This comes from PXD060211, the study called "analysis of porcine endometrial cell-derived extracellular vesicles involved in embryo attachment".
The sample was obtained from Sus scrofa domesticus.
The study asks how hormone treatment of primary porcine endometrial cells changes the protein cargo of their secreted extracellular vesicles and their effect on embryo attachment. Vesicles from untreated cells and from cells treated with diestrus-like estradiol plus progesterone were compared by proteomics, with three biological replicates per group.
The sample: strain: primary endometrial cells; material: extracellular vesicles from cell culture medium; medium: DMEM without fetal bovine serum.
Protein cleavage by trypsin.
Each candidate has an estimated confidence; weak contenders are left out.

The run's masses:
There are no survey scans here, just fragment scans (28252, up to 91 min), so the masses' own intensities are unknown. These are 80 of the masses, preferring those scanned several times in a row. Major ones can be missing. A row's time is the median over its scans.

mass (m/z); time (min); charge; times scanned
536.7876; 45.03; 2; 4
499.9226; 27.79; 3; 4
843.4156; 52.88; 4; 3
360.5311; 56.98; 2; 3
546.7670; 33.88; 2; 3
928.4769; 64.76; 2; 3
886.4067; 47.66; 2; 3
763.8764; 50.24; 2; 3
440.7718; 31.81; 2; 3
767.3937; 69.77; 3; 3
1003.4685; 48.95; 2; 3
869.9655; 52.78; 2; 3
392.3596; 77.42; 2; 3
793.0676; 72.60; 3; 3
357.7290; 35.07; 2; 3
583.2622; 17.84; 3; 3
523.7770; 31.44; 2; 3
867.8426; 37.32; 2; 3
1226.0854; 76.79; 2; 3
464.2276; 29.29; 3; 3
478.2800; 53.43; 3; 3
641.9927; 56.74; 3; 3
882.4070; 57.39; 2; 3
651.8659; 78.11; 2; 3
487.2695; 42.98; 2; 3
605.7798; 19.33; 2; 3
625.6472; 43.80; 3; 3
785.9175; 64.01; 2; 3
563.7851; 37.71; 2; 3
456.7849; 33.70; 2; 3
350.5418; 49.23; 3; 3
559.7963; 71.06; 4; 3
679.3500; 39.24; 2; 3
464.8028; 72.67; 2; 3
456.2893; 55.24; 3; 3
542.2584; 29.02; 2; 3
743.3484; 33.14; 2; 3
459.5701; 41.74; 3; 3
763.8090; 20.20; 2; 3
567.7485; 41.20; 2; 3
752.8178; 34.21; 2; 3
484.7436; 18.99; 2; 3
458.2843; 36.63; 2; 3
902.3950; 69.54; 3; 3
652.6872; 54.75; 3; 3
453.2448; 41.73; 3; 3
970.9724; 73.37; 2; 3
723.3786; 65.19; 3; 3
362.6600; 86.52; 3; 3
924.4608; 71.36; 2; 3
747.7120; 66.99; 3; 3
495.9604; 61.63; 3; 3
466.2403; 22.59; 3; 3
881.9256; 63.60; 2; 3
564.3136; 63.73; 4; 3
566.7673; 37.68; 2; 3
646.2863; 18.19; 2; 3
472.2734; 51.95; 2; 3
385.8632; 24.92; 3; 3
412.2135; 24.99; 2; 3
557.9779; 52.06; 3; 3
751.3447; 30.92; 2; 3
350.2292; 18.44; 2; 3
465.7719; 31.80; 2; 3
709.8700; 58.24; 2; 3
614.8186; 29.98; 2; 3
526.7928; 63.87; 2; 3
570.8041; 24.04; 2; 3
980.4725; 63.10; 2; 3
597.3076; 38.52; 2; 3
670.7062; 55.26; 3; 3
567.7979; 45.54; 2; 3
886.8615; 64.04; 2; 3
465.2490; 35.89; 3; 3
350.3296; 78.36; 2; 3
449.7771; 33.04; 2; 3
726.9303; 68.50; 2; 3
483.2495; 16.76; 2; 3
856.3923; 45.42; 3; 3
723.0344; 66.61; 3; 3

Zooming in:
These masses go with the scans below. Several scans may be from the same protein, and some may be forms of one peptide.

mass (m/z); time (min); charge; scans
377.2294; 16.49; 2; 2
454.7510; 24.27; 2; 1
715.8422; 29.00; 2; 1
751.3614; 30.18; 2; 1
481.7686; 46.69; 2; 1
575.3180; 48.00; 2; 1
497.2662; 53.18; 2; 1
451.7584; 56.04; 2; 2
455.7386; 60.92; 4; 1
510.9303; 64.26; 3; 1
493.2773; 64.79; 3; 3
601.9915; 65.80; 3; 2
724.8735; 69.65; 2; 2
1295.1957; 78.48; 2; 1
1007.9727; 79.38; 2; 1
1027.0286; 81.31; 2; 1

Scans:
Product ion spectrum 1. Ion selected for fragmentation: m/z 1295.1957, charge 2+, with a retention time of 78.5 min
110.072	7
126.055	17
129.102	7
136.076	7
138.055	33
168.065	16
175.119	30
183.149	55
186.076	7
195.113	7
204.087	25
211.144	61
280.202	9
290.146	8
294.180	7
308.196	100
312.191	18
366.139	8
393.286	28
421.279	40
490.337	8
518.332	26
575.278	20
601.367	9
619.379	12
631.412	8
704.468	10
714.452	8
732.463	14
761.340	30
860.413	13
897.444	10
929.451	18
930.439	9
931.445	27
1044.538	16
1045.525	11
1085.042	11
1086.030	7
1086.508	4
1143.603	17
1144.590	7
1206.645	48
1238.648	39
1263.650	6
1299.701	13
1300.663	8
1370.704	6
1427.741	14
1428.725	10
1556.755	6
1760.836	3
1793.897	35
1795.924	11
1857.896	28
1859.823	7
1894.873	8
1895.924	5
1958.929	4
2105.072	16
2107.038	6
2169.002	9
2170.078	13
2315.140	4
Peptide call: LPPLPITPGM[Oxidation]EGAGVVIAVGEGVEDR (confidence 90%)
From: Synaptic vesicle membrane protein VAT-1 homolog (VAT1, A0A8D0YLH0)
Fragment matches: {"y1": 175.119, "a2": 183.149, "internal PP": 195.113, "b2": 211.144, "a3": 280.202, "y2": 290.146, "internal PIT-H2O": 294.180, "b3": 308.196, "internal PIT": 312.191, "a4": 393.286, "b4": 421.279, "a5": 490.337, "b5": 518.332, "y5": 575.278, "internal PPLPIT": 619.379, "b6": 631.412, "a7": 704.468, "b7-H2O": 714.452, "b7": 732.463, "y7": 761.340, "y8": 860.413, "y19^2+": 929.451, "y9": 931.445, "y10": 1044.538, "y22^2+": 1085.042, "y11": 1143.603, "b11-H2O": 1144.590, "y25-CH4SO^2+": 1206.645, "y25^2+": 1238.648, "y13": 1299.701, "y14": 1370.704, "y15": 1427.741, "y18": 1760.836, "y19-CH4SO": 1793.897, "y19": 1857.896, "y20": 1958.929, "y22-CH4SO": 2105.072}

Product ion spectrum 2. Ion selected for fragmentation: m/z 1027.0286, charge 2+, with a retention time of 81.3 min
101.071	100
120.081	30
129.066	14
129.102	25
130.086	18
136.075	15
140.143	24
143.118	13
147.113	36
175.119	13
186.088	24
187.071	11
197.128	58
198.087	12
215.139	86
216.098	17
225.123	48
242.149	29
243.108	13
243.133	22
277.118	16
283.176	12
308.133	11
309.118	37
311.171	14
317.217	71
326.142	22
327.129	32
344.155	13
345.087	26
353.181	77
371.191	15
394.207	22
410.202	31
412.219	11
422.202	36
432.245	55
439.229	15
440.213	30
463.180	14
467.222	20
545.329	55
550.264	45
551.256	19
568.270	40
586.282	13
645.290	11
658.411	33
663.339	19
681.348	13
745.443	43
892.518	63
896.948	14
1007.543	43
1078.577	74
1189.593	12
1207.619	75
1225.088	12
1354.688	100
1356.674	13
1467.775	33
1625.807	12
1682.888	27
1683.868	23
Peptide call: ELQGGTLFEADFSLLDGIK (confidence 99%)
From: Polyunsaturated fatty acid lipoxygenase ALOX15 (ALOX15, P16469)
Fragment matches: {"imm Q": 101.071, "imm F": 120.081, "y1-H2O": 129.102, "y1-NH3": 130.086, "y1": 147.113, "internal QG": 186.088, "internal AD": 187.071, "internal GGT-H2O": 198.087, "a2": 215.139, "internal GGT": 216.098, "b2-H2O": 225.123, "internal LQ": 242.149, "internal QGG": 243.108, "b2": 243.133, "internal FE": 277.118, "y3": 317.217, "internal QGGT": 344.155, "b3-H2O": 353.181, "b3": 371.191, "b4-H2O": 410.202, "y4": 432.245, "internal FEAD": 463.180, "b5-H2O": 467.222, "y5": 545.329, "b6-H2O": 568.270, "b6": 586.282, "y6": 658.411, "b7-H2O": 681.348, "y7": 745.443, "y8": 892.518, "y17-H2O^2+": 896.948, "y9": 1007.543, "y10": 1078.577, "y11": 1207.619, "y12": 1354.688, "y13": 1467.775}

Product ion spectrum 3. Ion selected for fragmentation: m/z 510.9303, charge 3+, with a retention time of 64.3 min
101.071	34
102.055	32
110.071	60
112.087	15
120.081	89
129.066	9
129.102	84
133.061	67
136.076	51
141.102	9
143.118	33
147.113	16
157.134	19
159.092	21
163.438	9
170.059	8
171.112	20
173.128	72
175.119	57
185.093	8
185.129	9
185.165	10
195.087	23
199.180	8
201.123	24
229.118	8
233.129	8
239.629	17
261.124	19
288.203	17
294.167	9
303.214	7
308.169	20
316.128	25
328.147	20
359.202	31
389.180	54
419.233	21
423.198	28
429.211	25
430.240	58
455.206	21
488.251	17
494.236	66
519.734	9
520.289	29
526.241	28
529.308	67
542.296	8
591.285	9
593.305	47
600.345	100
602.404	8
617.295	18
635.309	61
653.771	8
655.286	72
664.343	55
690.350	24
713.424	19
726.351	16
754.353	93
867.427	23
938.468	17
Peptide call: GHLM[Oxidation]AEVIAVATM[Oxidation]R (confidence 99%)
From: Polyunsaturated fatty acid lipoxygenase ALOX15 (ALOX15, P16469)
Fragment matches: {"imm E": 102.055, "imm H": 110.071, "imm R-NH3": 112.087, "y1": 175.119, "b2": 195.087, "b3": 308.169, "b6^2+": 328.147, "y3-CH4SO": 359.202, "y3": 423.198, "y8-NH3^2+": 430.240, "b4": 455.206, "y4": 494.236, "b5": 526.241, "y5-CH4SO": 529.308, "b6-CH4SO": 591.285, "y5": 593.305, "y6-CH4SO": 600.345, "b6": 655.286, "y6": 664.343, "b7-CH4SO": 690.350, "y7-CH4SO": 713.424, "b7": 754.353, "b8": 867.427, "b9": 938.468}

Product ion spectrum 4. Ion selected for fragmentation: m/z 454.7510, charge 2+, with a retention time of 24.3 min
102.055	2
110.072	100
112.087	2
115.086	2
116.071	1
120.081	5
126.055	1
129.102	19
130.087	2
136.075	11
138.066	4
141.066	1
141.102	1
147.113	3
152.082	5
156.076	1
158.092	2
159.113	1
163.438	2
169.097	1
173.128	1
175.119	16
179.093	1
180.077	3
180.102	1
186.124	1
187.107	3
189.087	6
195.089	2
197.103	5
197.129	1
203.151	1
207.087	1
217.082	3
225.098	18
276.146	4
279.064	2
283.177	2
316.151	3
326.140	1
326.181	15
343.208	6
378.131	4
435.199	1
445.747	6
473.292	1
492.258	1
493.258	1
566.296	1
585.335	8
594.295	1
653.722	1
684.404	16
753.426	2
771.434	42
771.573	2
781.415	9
Peptide call: HSVELPAR (confidence 99%)
From: Polyunsaturated fatty acid lipoxygenase ALOX15 (ALOX15, P16469)
Fragment matches: {"imm E": 102.055, "imm H": 110.072, "imm R-NH3": 112.087, "internal PA-CO": 141.102, "y1-NH3": 158.092, "internal SV-CO": 159.113, "internal PA": 169.097, "y1": 175.119, "internal SV": 187.107, "a2": 197.103, "b2-H2O": 207.087, "b2": 225.098, "internal SVE": 316.151, "y3-NH3": 326.181, "y3": 343.208, "b4-H2O": 435.199, "precursor-H2O^2+": 445.747, "b5": 566.296, "y5": 585.335, "y6": 684.404, "y7-H2O": 753.426, "y7": 771.434}

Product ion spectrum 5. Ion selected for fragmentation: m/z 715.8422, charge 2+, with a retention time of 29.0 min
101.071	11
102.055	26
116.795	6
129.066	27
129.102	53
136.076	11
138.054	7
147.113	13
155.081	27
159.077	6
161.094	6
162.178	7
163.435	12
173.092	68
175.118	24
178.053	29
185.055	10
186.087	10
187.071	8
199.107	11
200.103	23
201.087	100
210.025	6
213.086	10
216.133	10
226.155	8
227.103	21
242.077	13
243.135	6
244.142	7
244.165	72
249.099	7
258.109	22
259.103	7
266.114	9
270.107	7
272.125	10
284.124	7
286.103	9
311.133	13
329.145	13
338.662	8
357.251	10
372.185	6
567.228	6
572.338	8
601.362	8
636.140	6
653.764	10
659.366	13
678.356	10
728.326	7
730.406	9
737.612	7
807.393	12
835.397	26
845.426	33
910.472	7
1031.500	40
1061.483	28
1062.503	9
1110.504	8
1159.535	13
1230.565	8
Peptide call: AEAGAGEDASSQLPK (confidence 99%)
From: Synaptic vesicle membrane protein VAT-1 homolog (VAT1, A0A8D0YLH0)
Fragment matches: {"imm Q": 101.071, "imm E": 102.055, "y1-H2O": 129.102, "y1": 147.113, "a2": 173.092, "internal GAG": 186.087, "internal AGA": 200.103, "b2": 201.087, "y2-H2O": 226.155, "y2": 244.165, "internal EAG": 258.109, "b3": 272.125, "b4-H2O": 311.133, "b4": 329.145, "y3": 357.251, "y5": 572.338, "y6": 659.366, "y7": 730.406, "y8": 845.426, "y10": 1031.500}

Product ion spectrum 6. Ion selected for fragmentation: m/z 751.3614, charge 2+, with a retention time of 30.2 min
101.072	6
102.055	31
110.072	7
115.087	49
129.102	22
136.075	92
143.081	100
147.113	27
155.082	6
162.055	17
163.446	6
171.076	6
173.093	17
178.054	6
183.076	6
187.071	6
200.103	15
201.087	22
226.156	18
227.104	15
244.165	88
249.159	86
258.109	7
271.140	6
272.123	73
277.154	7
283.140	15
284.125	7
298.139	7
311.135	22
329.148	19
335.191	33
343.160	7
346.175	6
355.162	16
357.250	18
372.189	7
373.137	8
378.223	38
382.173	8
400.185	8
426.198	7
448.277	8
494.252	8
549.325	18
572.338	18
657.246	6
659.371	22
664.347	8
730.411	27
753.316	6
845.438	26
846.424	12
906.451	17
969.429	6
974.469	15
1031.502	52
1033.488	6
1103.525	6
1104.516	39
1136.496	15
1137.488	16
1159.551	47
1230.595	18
Relative to scan 5, the neutral mass is about 71.04 Da heavier. Shared peaks include scan 5's y1, y2, y3, y5, y6, y7, y8 and y10. Shifted by that mass: scan 5's b2 to 272.123 (b3 here), b3 to 343.160 (b4 here), b4 to 400.185 (b5 here).
Peptide call: AAEAGAGEDASSQLPK (confidence 99%)
From: Synaptic vesicle membrane protein VAT-1 homolog (VAT1, A0A8D0YLH0)
Fragment matches: {"imm Q": 101.072, "imm E": 102.055, "a2": 115.087, "y1-H2O": 129.102, "b2": 143.081, "y1": 147.113, "internal AE-CO": 173.093, "internal AE-H2O": 183.076, "internal GE": 187.071, "internal AGA": 200.103, "internal AE": 201.087, "y2-H2O": 226.156, "y2": 244.165, "internal EAG": 258.109, "b3": 272.123, "internal AEAG": 329.148, "b4": 343.160, "y3": 357.250, "a5": 372.189, "internal AGED": 373.137, "b5-H2O": 382.173, "b5": 400.185, "y5": 572.338, "y6": 659.371, "y7": 730.411, "y8": 845.438, "y9": 974.469, "y10": 1031.502, "y12": 1159.551, "y13": 1230.595}

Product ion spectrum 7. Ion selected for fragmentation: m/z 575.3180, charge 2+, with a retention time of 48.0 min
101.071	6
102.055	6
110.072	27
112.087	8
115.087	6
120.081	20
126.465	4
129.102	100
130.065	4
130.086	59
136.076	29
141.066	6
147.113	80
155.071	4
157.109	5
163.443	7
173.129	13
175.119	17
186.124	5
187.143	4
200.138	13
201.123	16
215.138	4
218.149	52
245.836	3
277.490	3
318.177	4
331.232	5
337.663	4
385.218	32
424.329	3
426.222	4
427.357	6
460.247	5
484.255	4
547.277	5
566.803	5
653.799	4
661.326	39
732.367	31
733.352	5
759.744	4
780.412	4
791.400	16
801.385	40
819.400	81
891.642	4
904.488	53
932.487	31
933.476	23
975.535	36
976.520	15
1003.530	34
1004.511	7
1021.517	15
Peptide call: RIDFEASLAK (confidence 99%)
From: Polyunsaturated fatty acid lipoxygenase ALOX15 (ALOX15, P16469)
Fragment matches: {"imm E": 102.055, "imm R-NH3": 112.087, "imm F": 120.081, "y1-H2O": 129.102, "y1-NH3": 130.086, "y1": 147.113, "y2-H2O": 200.138, "y2-NH3": 201.123, "y2": 218.149, "y3": 331.232, "b3": 385.218, "precursor-NH3^2+": 566.803, "b5": 661.326, "b6": 732.367, "a7": 791.400, "b7-H2O": 801.385, "b7": 819.400, "a8": 904.488, "b8": 932.487, "b9": 1003.530}

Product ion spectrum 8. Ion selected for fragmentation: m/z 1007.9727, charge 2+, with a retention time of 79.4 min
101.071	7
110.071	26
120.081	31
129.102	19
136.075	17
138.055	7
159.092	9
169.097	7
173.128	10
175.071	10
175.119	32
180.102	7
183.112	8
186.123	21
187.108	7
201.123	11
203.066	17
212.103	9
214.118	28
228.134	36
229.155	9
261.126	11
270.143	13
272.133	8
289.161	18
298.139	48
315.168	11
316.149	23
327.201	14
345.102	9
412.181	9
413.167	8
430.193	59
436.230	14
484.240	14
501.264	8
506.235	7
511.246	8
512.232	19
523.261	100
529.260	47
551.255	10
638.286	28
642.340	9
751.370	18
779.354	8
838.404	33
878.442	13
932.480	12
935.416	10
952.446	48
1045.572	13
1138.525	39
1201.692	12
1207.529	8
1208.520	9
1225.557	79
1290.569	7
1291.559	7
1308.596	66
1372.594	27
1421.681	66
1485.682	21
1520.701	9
Peptide call: DSLNVLM[Oxidation]SWNSLDSFNR isolated at M+1 (confidence 99%)
From: Polyunsaturated fatty acid lipoxygenase ALOX15 (ALOX15, P16469)
Fragment matches: {"imm F": 120.081, "imm W": 159.092, "internal SL-CO": 173.128, "a2": 175.071, "y1": 175.119, "internal SL-H2O": 183.112, "internal NV-CO": 186.123, "internal SL": 201.123, "b2": 203.066, "internal NV": 214.118, "internal LN": 228.134, "internal LM[Oxidation]": 261.126, "y2-NH3": 272.133, "y2": 289.161, "b3-H2O": 298.139, "internal SLN": 315.168, "b3": 316.149, "internal LNV": 327.201, "b4-H2O": 412.181, "b4-NH3": 413.167, "b4": 430.193, "y3": 436.230, "a5": 501.264, "y4-NH3": 506.235, "b5-H2O": 511.246, "b5-NH3": 512.232, "y4": 523.261, "b5": 529.260, "y5": 638.286, "b6": 642.340, "y6": 751.370, "y7": 838.404, "y8-NH3": 935.416, "y8": 952.446, "y9": 1138.525, "y10-NH3": 1208.520, "y10": 1225.557, "y11-CH4SO": 1308.596, "y11": 1372.594, "y12-CH4SO": 1421.681, "y12": 1485.682}

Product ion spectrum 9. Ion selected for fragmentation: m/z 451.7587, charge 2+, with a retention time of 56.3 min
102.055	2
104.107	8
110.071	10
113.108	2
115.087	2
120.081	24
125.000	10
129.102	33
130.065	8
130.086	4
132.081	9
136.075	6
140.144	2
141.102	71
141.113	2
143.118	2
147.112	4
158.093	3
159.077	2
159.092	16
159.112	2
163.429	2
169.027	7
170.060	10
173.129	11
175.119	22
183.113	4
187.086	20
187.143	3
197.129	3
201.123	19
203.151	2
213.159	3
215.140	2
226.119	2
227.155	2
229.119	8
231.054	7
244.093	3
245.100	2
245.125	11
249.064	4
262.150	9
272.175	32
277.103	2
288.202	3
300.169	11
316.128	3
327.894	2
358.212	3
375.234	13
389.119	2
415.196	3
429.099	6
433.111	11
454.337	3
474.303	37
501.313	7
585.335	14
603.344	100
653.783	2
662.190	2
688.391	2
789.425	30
Peptide call: LWEVISR (confidence 99%)
From: Polyunsaturated fatty acid lipoxygenase ALOX15 (ALOX15, P16469)
Fragment matches: {"imm E": 102.055, "y1-NH3": 158.093, "imm W": 159.092, "internal IS-CO": 173.129, "y1": 175.119, "internal IS-H2O": 183.113, "internal IS": 201.123, "internal VI": 213.159, "internal EV": 229.119, "y2-NH3": 245.125, "y2": 262.150, "a2": 272.175, "b2": 300.169, "internal WE": 316.128, "y3-NH3": 358.212, "y3": 375.234, "internal WEV": 415.196, "y4": 474.303, "y5-H2O": 585.335, "y5": 603.344, "y6": 789.425}

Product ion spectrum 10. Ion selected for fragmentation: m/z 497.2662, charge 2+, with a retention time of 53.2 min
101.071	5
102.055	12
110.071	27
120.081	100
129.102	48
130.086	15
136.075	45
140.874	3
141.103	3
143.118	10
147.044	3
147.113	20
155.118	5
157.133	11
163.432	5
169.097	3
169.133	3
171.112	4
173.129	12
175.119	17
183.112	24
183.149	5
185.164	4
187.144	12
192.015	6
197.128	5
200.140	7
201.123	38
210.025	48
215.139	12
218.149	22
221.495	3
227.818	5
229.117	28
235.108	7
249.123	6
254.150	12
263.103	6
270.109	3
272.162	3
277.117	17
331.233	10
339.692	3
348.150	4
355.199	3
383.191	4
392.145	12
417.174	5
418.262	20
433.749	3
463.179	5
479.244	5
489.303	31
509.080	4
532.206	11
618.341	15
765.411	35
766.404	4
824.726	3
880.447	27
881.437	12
Relative to scan 7, the neutral mass is about 156.10 Da lighter. The peaks in common include scan 7's y1, y2 and y3. Shifted by that mass: scan 7's b3 to 229.117 (b2 here).
Peptide call: IDFEASLAK (confidence 99%)
From: Polyunsaturated fatty acid lipoxygenase ALOX15 (ALOX15, P16469)
Fragment matches: {"imm E": 102.055, "imm F": 120.081, "y1-H2O": 129.102, "y1-NH3": 130.086, "y1": 147.113, "y2-H2O": 200.140, "a2": 201.123, "y2": 218.149, "b2": 229.117, "internal DF-CO": 235.108, "internal FE-CO": 249.123, "internal ASL-H2O": 254.150, "internal DF": 263.103, "internal ASL": 272.162, "internal FE": 277.117, "y3": 331.233, "internal DFE": 392.145, "y4": 418.262, "internal DFEA": 463.179, "y5": 489.303, "y6": 618.341, "y7": 765.411, "y8": 880.447}

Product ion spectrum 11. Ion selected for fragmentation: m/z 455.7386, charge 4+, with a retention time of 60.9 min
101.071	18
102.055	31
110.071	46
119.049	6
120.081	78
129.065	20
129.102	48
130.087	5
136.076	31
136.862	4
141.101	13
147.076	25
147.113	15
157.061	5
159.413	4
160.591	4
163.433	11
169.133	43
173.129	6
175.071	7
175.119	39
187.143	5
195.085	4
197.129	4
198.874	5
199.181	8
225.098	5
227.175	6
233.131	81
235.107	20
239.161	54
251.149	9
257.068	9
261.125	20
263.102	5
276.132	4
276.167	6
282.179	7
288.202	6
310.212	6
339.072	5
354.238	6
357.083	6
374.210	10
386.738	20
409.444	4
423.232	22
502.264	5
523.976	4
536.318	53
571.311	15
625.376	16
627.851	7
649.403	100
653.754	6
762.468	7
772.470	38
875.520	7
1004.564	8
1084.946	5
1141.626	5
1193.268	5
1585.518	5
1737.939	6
Peptide call: SSDFQLHELHSHLLR isolated at M+1 (confidence 98%)
From: Polyunsaturated fatty acid lipoxygenase ALOX15 (ALOX15, P16469)
Fragment matches: {"imm Q": 101.071, "imm E": 102.055, "imm H": 110.071, "imm F": 120.081, "a2": 147.076, "b2-H2O": 157.061, "b2": 175.071, "y1": 175.119, "y2": 288.202, "y9^2+": 571.311, "y5": 625.376, "y10^2+": 627.851, "y7": 875.520, "y8": 1004.564, "y9": 1141.626}

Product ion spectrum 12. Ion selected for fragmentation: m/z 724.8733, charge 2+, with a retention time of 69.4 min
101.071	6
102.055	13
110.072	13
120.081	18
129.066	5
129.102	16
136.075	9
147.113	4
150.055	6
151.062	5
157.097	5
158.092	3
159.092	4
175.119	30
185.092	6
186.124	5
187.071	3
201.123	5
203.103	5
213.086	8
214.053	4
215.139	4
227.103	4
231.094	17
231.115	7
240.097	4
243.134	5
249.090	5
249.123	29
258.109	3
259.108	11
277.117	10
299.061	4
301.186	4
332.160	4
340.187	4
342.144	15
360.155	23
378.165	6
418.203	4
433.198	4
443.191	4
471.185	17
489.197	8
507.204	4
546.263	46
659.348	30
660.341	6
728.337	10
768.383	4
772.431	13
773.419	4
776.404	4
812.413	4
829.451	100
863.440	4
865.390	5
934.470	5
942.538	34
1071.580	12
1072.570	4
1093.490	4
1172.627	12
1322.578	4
Peptide call: EFTEIGLLGAQDR (confidence 99%)
From: Polyunsaturated fatty acid lipoxygenase ALOX15 (ALOX15, P16469)
Fragment matches: {"imm Q": 101.071, "a1": 102.055, "imm F": 120.081, "internal GA": 129.066, "y1-NH3": 158.092, "y1": 175.119, "internal EI-CO": 215.139, "internal EI": 243.134, "a2": 249.123, "b2-H2O": 259.108, "b2": 277.117, "b3-H2O": 360.155, "b3": 378.165, "y3": 418.203, "b4-H2O": 489.197, "b4": 507.204, "y5": 546.263, "y6": 659.348, "y7": 772.431, "y8": 829.451, "y9": 942.538, "y10": 1071.580, "y11": 1172.627}

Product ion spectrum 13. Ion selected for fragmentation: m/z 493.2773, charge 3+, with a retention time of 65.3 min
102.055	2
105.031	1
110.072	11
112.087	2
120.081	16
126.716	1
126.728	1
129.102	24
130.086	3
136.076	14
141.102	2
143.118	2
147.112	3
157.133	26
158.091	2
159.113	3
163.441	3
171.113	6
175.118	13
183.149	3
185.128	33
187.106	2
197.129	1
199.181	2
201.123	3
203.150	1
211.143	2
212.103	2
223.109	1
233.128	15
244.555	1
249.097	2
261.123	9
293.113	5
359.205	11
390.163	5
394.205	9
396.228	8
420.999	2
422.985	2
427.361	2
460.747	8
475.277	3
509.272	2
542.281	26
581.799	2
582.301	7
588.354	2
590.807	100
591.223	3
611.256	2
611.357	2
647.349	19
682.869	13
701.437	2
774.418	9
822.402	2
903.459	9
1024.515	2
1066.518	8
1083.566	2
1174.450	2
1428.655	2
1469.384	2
Peptide call: LALPYEYLRPSR (confidence 99%)
From: Polyunsaturated fatty acid lipoxygenase ALOX15 (ALOX15, P16469)
Fragment matches: {"imm E": 102.055, "imm R-NH3": 112.087, "imm Y": 136.076, "a2": 157.133, "y1-NH3": 158.091, "y1": 175.118, "internal LP-CO": 183.149, "b2": 185.128, "internal LP": 211.143, "internal PY-CO": 233.128, "internal PY": 261.123, "internal YE": 293.113, "y3": 359.205, "internal PYE": 390.163, "y9^3+": 394.205, "y6^2+": 396.228, "y7^2+": 460.747, "y8^2+": 542.281, "y9-H2O^2+": 581.799, "y9-NH3^2+": 582.301, "y9^2+": 590.807, "y5-NH3": 611.357, "y10^2+": 647.349, "y11^2+": 682.869, "y6-NH3": 774.418, "y7-NH3": 903.459, "y8-NH3": 1066.518, "y8": 1083.566}

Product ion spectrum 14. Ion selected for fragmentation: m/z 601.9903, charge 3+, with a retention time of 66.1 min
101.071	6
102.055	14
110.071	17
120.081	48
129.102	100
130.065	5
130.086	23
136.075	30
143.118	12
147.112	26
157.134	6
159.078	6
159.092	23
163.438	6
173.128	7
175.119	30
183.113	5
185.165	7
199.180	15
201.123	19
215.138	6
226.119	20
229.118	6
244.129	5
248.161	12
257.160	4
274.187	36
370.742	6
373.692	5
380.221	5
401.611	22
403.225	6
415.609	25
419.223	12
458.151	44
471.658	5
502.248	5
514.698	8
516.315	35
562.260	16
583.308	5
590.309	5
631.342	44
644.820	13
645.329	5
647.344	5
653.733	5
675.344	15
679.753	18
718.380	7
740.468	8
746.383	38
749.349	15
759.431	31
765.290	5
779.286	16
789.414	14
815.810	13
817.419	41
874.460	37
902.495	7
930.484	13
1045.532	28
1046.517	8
Peptide call: FREELAALDKDIEVR (confidence 99%)
From: Polyunsaturated fatty acid lipoxygenase ALOX15 (ALOX15, P16469)
Fragment matches: {"imm E": 102.055, "imm F": 120.081, "y1": 175.119, "internal LD-CO": 201.123, "internal LD": 229.118, "internal DK": 244.129, "y2-NH3": 257.160, "y2": 274.187, "b6^2+": 373.692, "y6^2+": 380.221, "y3": 403.225, "y4": 516.315, "b4": 562.260, "y5": 631.342, "b11^2+": 644.820, "b5": 675.344, "b6": 746.383, "y6": 759.431, "b7": 817.419, "y7": 874.460, "b9": 1045.532}

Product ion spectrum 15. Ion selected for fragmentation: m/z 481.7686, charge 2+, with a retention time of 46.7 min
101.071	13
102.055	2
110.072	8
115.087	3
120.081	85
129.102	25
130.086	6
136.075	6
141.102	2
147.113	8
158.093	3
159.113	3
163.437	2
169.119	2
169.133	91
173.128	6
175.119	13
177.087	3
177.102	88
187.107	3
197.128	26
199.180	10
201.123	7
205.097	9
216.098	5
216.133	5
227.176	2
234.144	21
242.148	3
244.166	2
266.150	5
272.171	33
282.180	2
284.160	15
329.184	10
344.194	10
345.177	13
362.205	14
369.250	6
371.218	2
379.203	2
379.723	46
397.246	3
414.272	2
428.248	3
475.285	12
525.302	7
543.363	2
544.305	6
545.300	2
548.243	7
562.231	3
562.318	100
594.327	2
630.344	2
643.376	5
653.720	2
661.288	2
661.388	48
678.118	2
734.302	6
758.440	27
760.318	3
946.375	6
Peptide call: GFPVSLQSK (confidence 99%)
From: Polyunsaturated fatty acid lipoxygenase ALOX15 (ALOX15, P16469)
Fragment matches: {"imm Q": 101.071, "imm F": 120.081, "y1-H2O": 129.102, "y1-NH3": 130.086, "y1": 147.113, "internal VS-CO": 159.113, "internal PV-CO": 169.133, "internal SL-CO": 173.128, "a2": 177.102, "internal VS": 187.107, "internal PV": 197.128, "internal SL": 201.123, "b2": 205.097, "internal QS": 216.098, "y2-H2O": 216.133, "y2": 234.144, "internal LQ": 242.148, "internal PVS-H2O": 266.150, "internal PVS": 284.160, "internal SLQ": 329.184, "y3-H2O": 344.194, "y3-NH3": 345.177, "y3": 362.205, "y7^2+": 379.723, "internal PVSL": 397.246, "internal VSLQ": 428.248, "y4": 475.285, "internal PVSLQ": 525.302, "y5-H2O": 544.305, "y5": 562.318, "y6-H2O": 643.376, "y6": 661.388, "y7": 758.440}

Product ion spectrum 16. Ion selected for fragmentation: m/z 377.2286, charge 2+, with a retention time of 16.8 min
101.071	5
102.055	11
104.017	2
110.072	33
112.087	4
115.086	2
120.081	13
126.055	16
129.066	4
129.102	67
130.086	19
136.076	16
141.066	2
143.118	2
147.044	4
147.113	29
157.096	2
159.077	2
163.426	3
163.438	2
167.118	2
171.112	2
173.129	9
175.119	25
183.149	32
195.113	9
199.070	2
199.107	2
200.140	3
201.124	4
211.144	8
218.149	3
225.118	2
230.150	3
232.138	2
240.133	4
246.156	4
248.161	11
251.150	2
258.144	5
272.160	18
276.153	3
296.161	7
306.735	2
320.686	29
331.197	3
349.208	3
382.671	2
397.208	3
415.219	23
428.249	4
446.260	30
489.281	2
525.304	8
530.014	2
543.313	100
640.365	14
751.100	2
Peptide call: LPPPTTK (confidence 99%)
From: Polyunsaturated fatty acid lipoxygenase ALOX15 (ALOX15, P16469)
Fragment matches: {"y1-H2O": 129.102, "y1-NH3": 130.086, "y1": 147.113, "internal PP-CO": 167.118, "internal PT-CO": 171.112, "a2": 183.149, "internal PP": 195.113, "internal PT": 199.107, "b2": 211.144, "y2-H2O": 230.150, "y2": 248.161, "y5^2+": 272.160, "internal PPT": 296.161, "y6^2+": 320.686, "y3-H2O": 331.197, "y3": 349.208, "internal PPTT": 397.208, "y4-H2O": 428.249, "y4": 446.260, "y5-H2O": 525.304, "y5": 543.313, "y6": 640.365}

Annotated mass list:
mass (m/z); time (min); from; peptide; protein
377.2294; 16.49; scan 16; LPPPTTK; ALOX15
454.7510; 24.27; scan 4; HSVELPAR; ALOX15
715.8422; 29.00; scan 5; AEAGAGEDASSQLPK; VAT1
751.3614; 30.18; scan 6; AAEAGAGEDASSQLPK; VAT1
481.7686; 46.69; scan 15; GFPVSLQSK; ALOX15
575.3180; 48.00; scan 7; RIDFEASLAK; ALOX15
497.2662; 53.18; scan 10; IDFEASLAK; ALOX15
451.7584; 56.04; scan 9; LWEVISR; ALOX15
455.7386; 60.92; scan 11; SSDFQLHELHSHLLR isolated at M+1; ALOX15
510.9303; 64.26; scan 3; GHLM[Oxidation]AEVIAVATM[Oxidation]R; ALOX15
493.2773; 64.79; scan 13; LALPYEYLRPSR; ALOX15
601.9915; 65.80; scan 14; FREELAALDKDIEVR; ALOX15
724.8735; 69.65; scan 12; EFTEIGLLGAQDR; ALOX15
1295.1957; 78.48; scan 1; LPPLPITPGM[Oxidation]EGAGVVIAVGEGVEDR; VAT1
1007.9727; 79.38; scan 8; DSLNVLM[Oxidation]SWNSLDSFNR isolated at M+1; ALOX15
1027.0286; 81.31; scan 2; ELQGGTLFEADFSLLDGIK; ALOX15

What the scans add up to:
- Scans 1, 5 and 6: 3 peptides of Synaptic vesicle membrane protein VAT-1 homolog (VAT1, A0A8D0YLH0). These scans cover residues 16-31 and 110-135 of its 400 residues.
- Scans 2, 3, 4, 7, 8, 9, 10, 11, 12, 13, 14, 15 and 16: 13 peptides of Polyunsaturated fatty acid lipoxygenase ALOX15 (ALOX15, P16469). These scans cover residues 172-181, 190-206, 244-251, 268-286, 350-378, 468-474, 502-523, 564-570, 627-641 and 645-656 of its 663 residues.